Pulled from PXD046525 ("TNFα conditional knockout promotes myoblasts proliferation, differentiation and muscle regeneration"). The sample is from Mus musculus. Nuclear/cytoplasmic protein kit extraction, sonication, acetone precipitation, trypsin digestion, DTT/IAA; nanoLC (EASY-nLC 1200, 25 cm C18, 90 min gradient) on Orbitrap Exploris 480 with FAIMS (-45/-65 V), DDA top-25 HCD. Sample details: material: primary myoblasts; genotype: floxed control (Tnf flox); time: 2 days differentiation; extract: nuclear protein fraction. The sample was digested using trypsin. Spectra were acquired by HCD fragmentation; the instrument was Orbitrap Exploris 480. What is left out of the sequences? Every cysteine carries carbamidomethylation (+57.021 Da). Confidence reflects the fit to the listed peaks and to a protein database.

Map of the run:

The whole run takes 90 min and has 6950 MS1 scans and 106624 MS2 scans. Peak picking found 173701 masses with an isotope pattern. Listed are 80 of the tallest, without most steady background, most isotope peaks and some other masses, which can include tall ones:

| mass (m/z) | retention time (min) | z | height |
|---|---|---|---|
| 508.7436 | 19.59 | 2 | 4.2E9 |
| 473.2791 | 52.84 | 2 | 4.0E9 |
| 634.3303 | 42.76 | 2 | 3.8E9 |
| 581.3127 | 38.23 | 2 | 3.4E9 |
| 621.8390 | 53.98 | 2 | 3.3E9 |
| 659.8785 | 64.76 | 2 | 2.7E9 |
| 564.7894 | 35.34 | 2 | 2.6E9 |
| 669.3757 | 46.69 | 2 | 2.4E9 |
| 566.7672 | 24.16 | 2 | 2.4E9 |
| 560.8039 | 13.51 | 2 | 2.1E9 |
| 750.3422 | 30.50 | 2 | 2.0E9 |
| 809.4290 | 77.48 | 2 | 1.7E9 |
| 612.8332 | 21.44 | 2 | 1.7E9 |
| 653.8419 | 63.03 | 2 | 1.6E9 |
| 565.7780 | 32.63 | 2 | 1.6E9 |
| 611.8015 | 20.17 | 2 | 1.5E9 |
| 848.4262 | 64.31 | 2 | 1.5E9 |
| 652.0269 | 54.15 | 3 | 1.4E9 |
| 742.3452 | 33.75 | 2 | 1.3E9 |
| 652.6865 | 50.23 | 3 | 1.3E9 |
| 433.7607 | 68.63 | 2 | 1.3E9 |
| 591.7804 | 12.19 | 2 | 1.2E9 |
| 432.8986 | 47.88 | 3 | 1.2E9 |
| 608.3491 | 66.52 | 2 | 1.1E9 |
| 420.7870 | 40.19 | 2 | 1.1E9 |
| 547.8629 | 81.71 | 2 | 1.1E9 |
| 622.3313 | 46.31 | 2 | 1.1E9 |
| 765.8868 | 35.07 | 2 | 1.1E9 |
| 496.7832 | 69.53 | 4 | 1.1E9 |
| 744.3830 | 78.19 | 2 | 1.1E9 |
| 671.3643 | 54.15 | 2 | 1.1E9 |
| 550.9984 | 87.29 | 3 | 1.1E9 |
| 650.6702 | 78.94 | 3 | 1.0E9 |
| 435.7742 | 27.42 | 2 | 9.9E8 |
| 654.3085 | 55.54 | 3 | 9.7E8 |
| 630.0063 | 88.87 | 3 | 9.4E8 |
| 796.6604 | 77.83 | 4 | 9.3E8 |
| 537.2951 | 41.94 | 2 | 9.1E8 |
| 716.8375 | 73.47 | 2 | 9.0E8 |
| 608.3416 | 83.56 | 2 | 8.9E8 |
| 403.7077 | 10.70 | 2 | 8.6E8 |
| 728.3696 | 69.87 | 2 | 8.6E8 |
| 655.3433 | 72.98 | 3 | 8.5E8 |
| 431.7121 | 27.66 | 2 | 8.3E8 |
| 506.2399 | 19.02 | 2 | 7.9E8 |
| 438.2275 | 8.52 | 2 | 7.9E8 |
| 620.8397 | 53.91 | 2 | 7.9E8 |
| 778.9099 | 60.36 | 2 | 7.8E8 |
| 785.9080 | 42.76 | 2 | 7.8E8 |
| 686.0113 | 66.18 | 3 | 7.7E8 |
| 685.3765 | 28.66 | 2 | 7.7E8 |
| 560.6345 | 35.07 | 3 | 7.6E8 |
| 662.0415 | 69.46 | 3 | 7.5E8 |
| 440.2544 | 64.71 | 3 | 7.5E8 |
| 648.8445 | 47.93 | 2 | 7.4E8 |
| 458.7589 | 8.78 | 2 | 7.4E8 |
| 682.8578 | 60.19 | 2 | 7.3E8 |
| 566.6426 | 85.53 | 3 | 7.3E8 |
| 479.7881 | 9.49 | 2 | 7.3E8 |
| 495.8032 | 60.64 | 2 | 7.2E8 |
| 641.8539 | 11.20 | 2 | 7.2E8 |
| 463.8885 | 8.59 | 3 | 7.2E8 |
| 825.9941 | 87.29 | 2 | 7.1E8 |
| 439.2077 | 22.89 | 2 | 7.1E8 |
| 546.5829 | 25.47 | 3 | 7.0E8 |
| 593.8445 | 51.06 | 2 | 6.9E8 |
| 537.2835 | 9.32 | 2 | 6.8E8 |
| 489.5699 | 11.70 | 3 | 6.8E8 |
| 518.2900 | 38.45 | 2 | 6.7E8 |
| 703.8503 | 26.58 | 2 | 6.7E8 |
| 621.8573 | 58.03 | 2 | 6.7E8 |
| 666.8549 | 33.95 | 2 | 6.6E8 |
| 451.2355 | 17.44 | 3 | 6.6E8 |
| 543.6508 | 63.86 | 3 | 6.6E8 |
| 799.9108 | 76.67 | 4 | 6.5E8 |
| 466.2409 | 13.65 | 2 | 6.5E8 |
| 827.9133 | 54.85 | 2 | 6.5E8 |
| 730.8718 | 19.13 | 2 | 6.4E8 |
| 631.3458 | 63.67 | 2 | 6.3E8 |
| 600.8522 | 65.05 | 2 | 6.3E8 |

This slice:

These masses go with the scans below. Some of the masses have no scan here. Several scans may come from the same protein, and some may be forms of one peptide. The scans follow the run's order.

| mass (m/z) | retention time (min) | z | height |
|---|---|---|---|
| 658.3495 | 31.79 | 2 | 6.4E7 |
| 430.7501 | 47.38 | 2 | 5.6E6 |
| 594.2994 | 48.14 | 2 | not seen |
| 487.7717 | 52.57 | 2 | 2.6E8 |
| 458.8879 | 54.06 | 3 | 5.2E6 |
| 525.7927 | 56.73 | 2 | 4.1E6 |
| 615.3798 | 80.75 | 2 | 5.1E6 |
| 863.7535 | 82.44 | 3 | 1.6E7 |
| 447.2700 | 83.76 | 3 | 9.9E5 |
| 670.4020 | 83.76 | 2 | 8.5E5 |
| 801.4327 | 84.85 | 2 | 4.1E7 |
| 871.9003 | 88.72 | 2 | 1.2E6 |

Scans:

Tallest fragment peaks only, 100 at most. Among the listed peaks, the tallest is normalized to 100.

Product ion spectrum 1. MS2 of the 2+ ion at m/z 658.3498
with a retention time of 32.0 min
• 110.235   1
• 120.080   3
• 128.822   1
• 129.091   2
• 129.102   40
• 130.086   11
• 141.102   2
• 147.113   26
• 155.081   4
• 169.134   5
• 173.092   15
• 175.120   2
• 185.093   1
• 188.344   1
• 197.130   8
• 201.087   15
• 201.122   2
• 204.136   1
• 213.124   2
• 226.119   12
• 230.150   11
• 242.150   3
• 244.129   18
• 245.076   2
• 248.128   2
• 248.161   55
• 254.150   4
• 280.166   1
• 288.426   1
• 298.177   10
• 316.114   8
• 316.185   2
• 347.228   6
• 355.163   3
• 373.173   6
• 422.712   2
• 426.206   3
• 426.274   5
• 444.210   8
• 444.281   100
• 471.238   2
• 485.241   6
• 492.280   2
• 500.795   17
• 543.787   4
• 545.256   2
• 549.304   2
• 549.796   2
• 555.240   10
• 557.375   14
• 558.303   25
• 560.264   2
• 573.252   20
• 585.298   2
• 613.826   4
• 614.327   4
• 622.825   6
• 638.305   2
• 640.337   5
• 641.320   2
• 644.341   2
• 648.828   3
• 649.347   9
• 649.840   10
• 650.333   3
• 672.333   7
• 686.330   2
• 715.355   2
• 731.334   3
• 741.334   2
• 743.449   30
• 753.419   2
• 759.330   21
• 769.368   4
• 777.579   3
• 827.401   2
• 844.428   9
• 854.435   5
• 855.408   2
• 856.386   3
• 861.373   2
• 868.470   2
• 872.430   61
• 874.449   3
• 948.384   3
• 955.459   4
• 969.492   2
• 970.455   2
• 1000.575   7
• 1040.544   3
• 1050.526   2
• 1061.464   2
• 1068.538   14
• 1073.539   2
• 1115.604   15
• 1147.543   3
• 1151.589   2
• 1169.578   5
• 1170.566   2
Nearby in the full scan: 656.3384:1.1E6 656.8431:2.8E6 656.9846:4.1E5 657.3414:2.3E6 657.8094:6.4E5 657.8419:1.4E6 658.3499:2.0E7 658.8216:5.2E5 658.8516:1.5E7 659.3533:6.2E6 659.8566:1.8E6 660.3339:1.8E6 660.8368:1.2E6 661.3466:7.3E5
Annotation:
129.102,y(1)-18
130.086,y(1)-17
147.113,y(1)
169.134,int(PV-28)
173.092,a(2)
197.130,int(PV)
201.087,b(2)
201.122,int(VT)
230.150,y(2)-18
244.129,int(DK)
245.076,int(ED)
248.161,y(2)
280.166,int(PVT-18)
298.177,int(PVT)
316.114,b(3)
347.228,y(3)
355.163,int(EDK-18)
373.173,int(EDK)
426.206,b(4)-18
426.274,y(4)-18
444.210,b(4)
444.281,y(4)
485.241,b(8)^2+
492.280,y(8)-17^2+
500.795,y(8)^2+
545.256,a(5)
549.304,y(9)-18^2+
549.796,y(9)-17^2+
555.240,b(5)-18
557.375,y(5)
558.303,y(9)^2+
573.252,b(5)
585.298,b(10)^2+
613.826,y(10)-18^2+
614.327,y(10)-17^2+
622.825,y(10)^2+
649.347,parent-18^2+
649.840,parent-17^2+
731.334,a(6)
741.334,b(6)-18
743.449,y(6)
759.330,b(6)
872.430,b(7)
1000.575,y(8)
1040.544,a(9)
1050.526,b(9)-18
1068.538,b(9)
1115.604,y(9)
1151.589,b(10)-18
1169.578,b(10)
Putative peptide: AEDKEWIPVTK [0.99]
Source protein: Small ribosomal subunit protein uS5 (Rps2, P25444)

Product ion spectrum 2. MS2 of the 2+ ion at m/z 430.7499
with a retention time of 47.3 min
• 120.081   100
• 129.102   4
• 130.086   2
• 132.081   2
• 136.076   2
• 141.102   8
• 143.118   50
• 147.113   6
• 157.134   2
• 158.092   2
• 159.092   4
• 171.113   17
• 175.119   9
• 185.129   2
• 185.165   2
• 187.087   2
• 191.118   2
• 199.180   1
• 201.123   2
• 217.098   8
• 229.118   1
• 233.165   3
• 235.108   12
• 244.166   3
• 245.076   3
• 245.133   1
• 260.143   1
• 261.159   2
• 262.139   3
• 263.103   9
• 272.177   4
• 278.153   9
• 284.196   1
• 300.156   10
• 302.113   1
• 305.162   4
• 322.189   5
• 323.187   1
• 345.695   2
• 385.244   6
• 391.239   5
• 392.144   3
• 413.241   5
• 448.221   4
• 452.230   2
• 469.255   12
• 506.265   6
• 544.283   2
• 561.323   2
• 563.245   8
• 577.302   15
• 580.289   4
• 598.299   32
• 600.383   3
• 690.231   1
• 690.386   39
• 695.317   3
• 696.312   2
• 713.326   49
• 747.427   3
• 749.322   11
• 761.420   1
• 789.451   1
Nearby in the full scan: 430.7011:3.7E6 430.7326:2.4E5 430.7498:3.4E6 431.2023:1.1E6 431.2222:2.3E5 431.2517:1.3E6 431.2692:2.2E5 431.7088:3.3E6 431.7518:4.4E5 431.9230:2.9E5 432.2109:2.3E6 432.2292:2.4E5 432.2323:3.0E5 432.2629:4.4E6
Annotation:
129.102,y(1)-18
130.086,y(1)-17
143.118,a(2)
147.113,y(1)
171.113,b(2)
260.143,y(2)-18
278.153,y(2)
284.196,b(3)
300.156,int(LAD)
345.695,y(6)^2+
391.239,y(3)
413.241,int(LADI)
506.265,y(4)
577.302,y(5)
690.386,y(6)
789.451,y(7)
Putative peptide: AVLADIMK [0.99]
Source protein: Actin-related protein 2 (Actr2, P61161)

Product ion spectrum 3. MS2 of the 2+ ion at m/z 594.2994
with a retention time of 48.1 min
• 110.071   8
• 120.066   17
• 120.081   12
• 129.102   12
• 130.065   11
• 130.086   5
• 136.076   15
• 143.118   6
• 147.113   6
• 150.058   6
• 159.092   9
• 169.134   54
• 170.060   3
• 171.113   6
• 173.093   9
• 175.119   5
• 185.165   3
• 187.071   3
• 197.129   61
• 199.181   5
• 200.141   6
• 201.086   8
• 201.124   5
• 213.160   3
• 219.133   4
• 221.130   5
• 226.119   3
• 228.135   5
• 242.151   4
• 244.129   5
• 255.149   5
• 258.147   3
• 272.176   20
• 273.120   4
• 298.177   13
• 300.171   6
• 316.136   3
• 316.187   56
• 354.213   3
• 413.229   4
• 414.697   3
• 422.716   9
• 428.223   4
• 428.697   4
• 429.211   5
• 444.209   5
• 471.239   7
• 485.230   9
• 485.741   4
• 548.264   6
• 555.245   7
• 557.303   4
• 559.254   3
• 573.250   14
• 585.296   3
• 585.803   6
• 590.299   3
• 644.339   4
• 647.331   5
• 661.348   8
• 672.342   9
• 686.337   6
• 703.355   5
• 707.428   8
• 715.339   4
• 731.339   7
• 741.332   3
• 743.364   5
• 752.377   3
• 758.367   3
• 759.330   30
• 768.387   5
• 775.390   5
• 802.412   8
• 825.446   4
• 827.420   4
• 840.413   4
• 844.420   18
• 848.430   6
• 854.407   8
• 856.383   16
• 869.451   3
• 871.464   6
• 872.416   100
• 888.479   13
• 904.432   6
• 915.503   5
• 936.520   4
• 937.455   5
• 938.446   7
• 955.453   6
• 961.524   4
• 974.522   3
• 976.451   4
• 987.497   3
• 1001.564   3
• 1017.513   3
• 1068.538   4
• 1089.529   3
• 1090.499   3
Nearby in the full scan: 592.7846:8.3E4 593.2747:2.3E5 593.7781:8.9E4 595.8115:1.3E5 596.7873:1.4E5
Against scan 1, this peptide measures about 128.10 Da lighter. Recurring here: that scan's b(2), b(4), b(5), b(6), b(7), b(8)^2+ and b(9). Shifted by that mass: scan 1's y(3) to 219.133 (y(2) here), y(4) to 316.187 (y(3) here), y(9) to 987.497 (y(8) here).
Annotation:
120.066,y(1)
159.092,imm W
173.093,a(2)
201.086,b(2)
201.124,y(2)-18
219.133,y(2)
298.177,y(3)-18
316.187,y(3)
429.211,int(EWI)
444.209,b(4)
485.230,b(8)^2+
485.741,y(8)-17^2+
555.245,b(5)-18
557.303,int(KEWI)
559.254,int(DKEW)
573.250,b(5)
585.296,parent-18^2+
731.339,a(6)
759.330,b(6)
844.420,a(7)
854.407,b(7)-18
872.416,b(7)
987.497,y(8)
1068.538,b(9)
Putative peptide: AEDKEWIPVT [0.99]
Source protein: Small ribosomal subunit protein uS5 (Rps2, P25444)

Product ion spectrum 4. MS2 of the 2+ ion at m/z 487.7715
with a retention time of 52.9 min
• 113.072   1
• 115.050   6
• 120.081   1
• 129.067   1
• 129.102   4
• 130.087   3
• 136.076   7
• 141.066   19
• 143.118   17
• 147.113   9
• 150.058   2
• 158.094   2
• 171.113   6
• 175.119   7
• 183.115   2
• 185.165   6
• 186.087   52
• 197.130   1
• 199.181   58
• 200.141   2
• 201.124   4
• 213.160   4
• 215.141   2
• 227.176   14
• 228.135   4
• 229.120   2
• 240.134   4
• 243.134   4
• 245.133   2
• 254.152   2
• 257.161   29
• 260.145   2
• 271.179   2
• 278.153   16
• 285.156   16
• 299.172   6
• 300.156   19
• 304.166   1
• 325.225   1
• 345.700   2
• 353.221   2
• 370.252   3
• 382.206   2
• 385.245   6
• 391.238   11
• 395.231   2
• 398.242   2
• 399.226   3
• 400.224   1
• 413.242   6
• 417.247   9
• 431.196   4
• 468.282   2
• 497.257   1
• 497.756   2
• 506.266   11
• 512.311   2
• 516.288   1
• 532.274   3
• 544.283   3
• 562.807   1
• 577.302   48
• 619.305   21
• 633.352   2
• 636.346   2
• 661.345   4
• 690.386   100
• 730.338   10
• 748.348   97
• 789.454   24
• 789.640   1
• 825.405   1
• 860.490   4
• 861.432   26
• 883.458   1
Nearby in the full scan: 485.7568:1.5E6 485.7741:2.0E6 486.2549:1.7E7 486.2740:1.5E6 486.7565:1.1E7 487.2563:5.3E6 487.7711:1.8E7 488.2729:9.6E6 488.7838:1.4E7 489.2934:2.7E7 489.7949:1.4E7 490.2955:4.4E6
Compared with scan 2, the neutral mass is about 114.04 Da heavier. Shared peaks include that scan's y(1), y(2), y(3), y(4), y(5), y(6), y(6)^2+ and y(7). Shifted by that mass: that scan's b(2) to 285.156 (b(4) here), b(3) to 398.242 (b(5) here).
Annotation:
115.050,b(2)
129.067,int(GA)
129.102,y(1)-18
130.087,y(1)-17
143.118,int(AV-28)
147.113,y(1)
158.094,a(3)
171.113,int(AV)
185.165,int(VL-28)
186.087,b(3)
201.124,int(DI-28)
213.160,int(VL)
228.135,int(GAV)
229.120,int(DI)
245.133,int(IM)
257.161,a(4)
260.145,y(2)-18
278.153,y(2)
285.156,b(4)
300.156,int(LAD)
345.700,y(6)^2+
391.238,y(3)
395.231,y(7)^2+
398.242,b(5)
399.226,int(VLAD)
413.242,int(LADI)
431.196,int(ADIM)
506.266,y(4)
577.302,y(5)
690.386,y(6)
789.454,y(7)
860.490,y(8)
Putative peptide: GGAVLADIMK [0.99]
Source protein: Actin-related protein 2 (Actr2, P61161)

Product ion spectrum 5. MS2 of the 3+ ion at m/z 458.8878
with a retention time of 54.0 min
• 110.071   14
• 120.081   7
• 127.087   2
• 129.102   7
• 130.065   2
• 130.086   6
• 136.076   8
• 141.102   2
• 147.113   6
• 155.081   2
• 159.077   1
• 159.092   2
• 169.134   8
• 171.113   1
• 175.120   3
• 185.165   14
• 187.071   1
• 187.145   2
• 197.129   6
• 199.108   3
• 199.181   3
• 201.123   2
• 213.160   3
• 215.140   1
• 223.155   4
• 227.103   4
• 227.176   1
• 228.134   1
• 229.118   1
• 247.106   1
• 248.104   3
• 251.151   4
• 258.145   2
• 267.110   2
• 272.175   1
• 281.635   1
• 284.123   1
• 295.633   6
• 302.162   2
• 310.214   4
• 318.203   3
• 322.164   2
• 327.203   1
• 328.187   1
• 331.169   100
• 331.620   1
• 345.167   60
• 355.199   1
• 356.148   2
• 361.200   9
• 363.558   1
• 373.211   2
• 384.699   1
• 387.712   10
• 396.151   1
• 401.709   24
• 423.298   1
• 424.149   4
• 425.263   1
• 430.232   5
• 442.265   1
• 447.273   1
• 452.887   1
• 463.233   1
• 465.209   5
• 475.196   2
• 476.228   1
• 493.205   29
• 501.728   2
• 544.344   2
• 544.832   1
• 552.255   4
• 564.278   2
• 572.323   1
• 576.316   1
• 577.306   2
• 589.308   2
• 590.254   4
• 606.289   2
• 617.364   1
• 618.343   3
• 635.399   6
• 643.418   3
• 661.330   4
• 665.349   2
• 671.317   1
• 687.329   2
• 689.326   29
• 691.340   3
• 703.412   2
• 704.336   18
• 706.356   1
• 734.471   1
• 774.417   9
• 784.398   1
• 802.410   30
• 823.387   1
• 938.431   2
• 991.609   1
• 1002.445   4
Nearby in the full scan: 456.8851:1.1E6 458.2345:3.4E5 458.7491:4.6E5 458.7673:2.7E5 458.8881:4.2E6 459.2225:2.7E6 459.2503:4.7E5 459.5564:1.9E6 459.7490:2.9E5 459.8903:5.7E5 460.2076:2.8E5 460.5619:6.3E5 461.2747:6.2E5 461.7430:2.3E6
Annotation:
110.071,imm H
120.081,imm F
129.102,y(1)-18
130.086,y(1)-17
136.076,imm Y
147.113,y(1)
159.092,imm W
223.155,a(2)
251.151,b(2)
258.145,y(2)-18
322.164,y(6)-17^2+
355.199,y(3)-18
373.211,y(3)
430.232,y(4)
452.887,parent-18^3+
501.728,b(8)^2+
552.255,b(4)
577.306,y(5)
823.387,y(7)
938.431,y(8)
1002.445,b(8)
Putative peptide: HLWDYT(-18.01)FGPEK [0.40]
Source protein: Actin-related protein 2 (Actr2, P61161), if the peptide is right

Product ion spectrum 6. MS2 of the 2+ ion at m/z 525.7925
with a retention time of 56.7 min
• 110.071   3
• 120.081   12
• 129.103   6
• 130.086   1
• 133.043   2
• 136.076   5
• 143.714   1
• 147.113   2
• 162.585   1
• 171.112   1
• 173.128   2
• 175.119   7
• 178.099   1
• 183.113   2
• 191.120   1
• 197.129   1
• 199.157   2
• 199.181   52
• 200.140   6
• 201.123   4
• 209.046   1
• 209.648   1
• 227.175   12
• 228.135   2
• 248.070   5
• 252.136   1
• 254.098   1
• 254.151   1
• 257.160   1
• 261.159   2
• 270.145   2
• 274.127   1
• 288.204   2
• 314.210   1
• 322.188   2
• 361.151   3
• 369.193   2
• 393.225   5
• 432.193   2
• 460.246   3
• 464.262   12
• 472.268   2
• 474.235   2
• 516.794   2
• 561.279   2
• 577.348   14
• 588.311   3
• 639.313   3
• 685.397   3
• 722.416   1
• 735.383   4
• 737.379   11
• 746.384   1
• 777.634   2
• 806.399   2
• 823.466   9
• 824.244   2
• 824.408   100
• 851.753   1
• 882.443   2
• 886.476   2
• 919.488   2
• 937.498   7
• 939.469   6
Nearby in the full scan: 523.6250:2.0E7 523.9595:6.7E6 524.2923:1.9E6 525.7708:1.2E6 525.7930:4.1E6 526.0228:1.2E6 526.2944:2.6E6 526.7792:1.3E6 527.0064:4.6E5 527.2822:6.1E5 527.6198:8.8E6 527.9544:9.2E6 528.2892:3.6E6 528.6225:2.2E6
Annotation:
120.081,imm F
133.043,imm C(cam)
173.128,int(IS-28)
175.119,y(1)
183.113,int(IS-18)
199.181,a(2)
201.123,int(IS)
227.175,b(2)
248.070,int(SC)
314.210,b(3)
322.188,y(2)
369.193,y(6)^2+
393.225,y(3)
432.193,int(SCLA)
460.246,y(8)-18^2+
464.262,y(4)
474.235,b(4)
516.794,parent-18^2+
577.348,y(5)
737.379,y(6)
806.399,y(7)-18
824.408,y(7)
919.488,y(8)-18
937.498,y(8)
Putative peptide: LISCLAAFR [0.99]
Source protein: Mediator of RNA polymerase II transcription subunit 23 (Med23, Q80YQ2)
Further peaks fit a co-eluting peptide: IGFFQGDIR, 2+, precursor 526.78. Ions: b(2) 171.112, y(2) 288.204, y(5) 588.311, y(6) 735.383, y(7) 882.443, y(8) 939.469

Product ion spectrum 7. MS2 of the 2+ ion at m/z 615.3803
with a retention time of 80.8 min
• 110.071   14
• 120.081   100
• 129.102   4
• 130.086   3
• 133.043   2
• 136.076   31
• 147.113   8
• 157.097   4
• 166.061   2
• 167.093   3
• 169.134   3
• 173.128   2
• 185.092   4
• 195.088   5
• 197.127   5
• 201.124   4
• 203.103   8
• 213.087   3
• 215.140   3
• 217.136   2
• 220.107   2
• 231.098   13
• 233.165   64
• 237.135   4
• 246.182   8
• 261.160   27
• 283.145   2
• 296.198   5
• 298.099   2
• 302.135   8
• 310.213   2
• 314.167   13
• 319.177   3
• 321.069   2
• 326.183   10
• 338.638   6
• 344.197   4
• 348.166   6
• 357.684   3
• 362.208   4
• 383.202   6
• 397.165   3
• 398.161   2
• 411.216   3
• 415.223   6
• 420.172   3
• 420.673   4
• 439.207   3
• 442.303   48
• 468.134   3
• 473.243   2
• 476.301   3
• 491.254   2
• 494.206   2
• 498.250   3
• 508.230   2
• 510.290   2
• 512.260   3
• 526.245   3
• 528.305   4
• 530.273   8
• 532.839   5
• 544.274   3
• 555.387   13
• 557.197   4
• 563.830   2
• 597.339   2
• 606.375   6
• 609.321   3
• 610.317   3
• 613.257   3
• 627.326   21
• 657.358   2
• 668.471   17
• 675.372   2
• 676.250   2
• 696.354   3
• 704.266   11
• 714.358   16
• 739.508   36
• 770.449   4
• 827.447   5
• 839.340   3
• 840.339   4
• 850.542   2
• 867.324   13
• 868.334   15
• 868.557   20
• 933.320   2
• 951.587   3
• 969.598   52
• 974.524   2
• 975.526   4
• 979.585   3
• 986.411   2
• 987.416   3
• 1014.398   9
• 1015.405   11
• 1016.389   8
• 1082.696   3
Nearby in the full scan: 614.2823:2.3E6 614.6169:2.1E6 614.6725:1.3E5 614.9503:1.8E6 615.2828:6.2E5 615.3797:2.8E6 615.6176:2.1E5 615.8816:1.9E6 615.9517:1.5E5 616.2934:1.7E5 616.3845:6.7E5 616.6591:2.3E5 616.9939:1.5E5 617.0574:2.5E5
Annotation:
120.081,imm F
129.102,y(1)-18
130.086,y(1)-17
147.113,y(1)
169.134,int(PV-28)
197.127,int(PV)
203.103,int(TE-28)
213.087,int(TE-18)
215.140,int(LT)
231.098,int(TE)
233.165,a(2)
246.182,y(2)
261.160,b(2)
296.198,int(PVV)
302.135,int(TEA)
310.213,int(LPV)
344.197,b(3)-18
362.208,b(3)
415.223,int(LTEA)
442.303,y(4)
473.243,b(4)-18
476.301,y(9)-18^2+
491.254,b(4)
532.839,y(10)-18^2+
544.274,b(5)-18
555.387,y(5)
606.375,parent-18^2+
657.358,b(6)-18
668.471,y(6)
675.372,b(6)
739.508,y(7)
770.449,b(7)-18
850.542,y(8)-18
868.557,y(8)
951.587,y(9)-18
969.598,y(9)
Putative peptide: FLTEALLPVVK [0.99]
Source protein: Mediator of RNA polymerase II transcription subunit 23 (Med23, Q80YQ2)

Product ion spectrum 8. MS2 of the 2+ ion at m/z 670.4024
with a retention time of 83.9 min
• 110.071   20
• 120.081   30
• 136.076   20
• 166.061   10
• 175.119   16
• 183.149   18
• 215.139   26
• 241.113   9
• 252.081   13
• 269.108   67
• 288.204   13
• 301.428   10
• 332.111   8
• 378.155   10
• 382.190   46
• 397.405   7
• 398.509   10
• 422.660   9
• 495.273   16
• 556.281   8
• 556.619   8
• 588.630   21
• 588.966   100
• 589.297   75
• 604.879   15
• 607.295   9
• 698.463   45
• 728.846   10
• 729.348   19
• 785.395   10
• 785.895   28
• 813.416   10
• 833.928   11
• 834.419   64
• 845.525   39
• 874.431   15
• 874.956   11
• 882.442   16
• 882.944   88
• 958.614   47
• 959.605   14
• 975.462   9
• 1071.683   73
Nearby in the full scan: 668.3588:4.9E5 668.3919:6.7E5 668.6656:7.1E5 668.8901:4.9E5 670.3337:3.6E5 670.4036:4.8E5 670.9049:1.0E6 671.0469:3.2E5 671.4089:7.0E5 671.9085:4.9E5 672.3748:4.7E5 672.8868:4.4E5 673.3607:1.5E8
Annotation:
110.071,imm H
120.081,imm F
175.119,y(1)
241.113,a(2)
269.108,b(2)
382.190,b(3)
495.273,b(4)
604.879,y(10)^2+
698.463,y(6)
845.525,y(7)
958.614,y(8)
1071.683,y(9)
Putative peptide: MHLLFPLTLVR [0.99]
Source protein: Transmembrane protein 59 (Tmem59, Q9QY73)

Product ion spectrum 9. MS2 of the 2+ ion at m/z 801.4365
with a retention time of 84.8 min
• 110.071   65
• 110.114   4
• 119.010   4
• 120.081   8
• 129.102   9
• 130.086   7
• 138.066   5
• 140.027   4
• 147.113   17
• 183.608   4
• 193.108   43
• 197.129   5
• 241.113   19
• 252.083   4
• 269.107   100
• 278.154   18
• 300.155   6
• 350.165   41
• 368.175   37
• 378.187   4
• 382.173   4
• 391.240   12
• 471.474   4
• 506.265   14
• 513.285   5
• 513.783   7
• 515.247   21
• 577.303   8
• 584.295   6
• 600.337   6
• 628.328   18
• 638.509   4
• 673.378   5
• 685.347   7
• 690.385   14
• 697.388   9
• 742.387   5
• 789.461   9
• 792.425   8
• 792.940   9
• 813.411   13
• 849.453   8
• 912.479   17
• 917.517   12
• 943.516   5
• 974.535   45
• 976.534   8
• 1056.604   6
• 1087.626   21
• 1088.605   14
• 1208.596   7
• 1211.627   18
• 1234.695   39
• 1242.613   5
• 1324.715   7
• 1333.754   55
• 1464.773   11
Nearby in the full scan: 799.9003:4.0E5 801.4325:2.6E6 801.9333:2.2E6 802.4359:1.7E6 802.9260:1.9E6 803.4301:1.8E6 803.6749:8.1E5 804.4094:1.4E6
Compared with scan 4, the neutral mass is about 627.33 Da heavier. The peaks in common include scan 4's y(1), y(2), y(3), y(4), y(5), y(6) and y(7). Moved by the same mass: scan 4's b(3) to 813.411 (b(8) here), b(4) to 912.479 (b(9) here).
Annotation:
110.071,imm H
120.081,imm F
129.102,y(1)-18
130.086,y(1)-17
147.113,y(1)
241.113,a(2)
269.107,b(2)
278.154,y(2)
300.155,int(LAD)
350.165,b(3)-18
368.175,b(3)
378.187,int(MVF)
391.240,y(3)
506.265,y(4)
513.285,b(10)^2+
515.247,b(4)
577.303,y(5)
600.337,a(5)
628.328,b(5)
685.347,b(6)
690.385,y(6)
789.461,y(7)
792.425,parent-18^2+
813.411,b(8)
912.479,b(9)
917.517,y(9)
974.535,y(10)
1087.626,y(11)
1211.627,b(12)
1234.695,y(12)
1324.715,b(13)
1333.754,y(13)
1464.773,y(14)
Putative peptide: HMVFLGGAVLADIMK [0.90]
Source protein: Actin-related protein 2 (Actr2, P61161)

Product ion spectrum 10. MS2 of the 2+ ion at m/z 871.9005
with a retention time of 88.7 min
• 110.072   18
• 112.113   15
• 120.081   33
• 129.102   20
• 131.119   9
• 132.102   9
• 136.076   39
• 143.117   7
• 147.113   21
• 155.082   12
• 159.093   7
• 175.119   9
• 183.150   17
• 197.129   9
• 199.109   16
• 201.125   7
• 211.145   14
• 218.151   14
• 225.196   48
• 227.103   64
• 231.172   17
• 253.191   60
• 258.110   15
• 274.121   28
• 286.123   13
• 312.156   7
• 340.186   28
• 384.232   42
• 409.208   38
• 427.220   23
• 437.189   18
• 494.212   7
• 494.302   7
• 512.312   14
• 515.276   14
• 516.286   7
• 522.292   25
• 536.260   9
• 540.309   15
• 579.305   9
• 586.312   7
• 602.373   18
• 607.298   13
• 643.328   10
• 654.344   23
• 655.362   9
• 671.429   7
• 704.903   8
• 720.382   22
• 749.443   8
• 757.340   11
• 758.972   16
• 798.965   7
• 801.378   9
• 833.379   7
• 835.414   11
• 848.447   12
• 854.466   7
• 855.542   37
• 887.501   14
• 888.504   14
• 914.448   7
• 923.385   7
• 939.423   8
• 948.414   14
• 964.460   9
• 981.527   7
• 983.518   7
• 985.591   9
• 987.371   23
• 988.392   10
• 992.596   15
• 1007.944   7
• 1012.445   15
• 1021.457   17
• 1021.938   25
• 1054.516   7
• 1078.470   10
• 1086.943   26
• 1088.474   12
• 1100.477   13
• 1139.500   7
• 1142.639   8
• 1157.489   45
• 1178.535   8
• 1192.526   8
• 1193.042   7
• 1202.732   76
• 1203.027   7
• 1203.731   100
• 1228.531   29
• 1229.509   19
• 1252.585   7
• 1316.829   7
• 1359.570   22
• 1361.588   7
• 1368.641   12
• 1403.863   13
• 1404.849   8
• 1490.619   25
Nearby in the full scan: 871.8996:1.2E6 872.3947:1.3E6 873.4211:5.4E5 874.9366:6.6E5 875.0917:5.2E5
Annotation:
112.113,a(1)
136.076,imm Y
175.119,y(1)
225.196,a(2)
253.191,b(2)
384.232,b(3)
515.276,b(4)
586.312,b(5)
643.328,b(6)
757.340,y(6)
987.371,y(8)
1100.477,y(9)
1157.489,y(10)
1228.531,y(11)
1359.570,y(12)
1490.619,y(13)
Putative peptide: (+26.02)-LLMMAGIDDCYTSAR [0.85]
Source protein: Small ribosomal subunit protein uS5 (Rps2, P25444)

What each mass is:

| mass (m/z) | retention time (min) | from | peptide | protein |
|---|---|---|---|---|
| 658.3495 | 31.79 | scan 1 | AEDKEWIPVTK | Rps2 |
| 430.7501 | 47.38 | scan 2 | AVLADIMK | Actr2 |
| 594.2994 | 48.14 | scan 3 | AEDKEWIPVT | Rps2 |
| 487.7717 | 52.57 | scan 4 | GGAVLADIMK | Actr2 |
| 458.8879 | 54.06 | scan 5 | HLWDYT(-18.01)FGPEK (only a guess) | Actr2, if the peptide is right |
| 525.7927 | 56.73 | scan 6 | LISCLAAFR | Med23 |
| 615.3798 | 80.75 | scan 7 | FLTEALLPVVK | Med23 |
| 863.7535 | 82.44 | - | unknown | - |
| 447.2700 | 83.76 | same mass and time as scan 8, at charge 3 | MHLLFPLTLVR | Tmem59 |
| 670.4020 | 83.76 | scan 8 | MHLLFPLTLVR | Tmem59 |
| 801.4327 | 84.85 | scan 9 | HMVFLGGAVLADIMK | Actr2 |
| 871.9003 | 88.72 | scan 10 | (+26.02)-LLMMAGIDDCYTSAR | Rps2 |

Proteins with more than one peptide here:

- Scans 1, 3 and 10: 3 peptides of Small ribosomal subunit protein uS5 (Rps2, P25444). These scans cover residues 55-65 and 213-227 of its 293 residues.
- Scans 2, 4 and 9: 3 peptides of Actin-related protein 2 (Actr2, P61161). These scans cover residues 352-366 of its 394 residues. Scan 5 may belong here too.
- Scans 6 and 7: 2 peptides of Mediator of RNA polymerase II transcription subunit 23 (Med23, Q80YQ2). These scans cover residues 37-45 and 1230-1240 of its 1367 residues.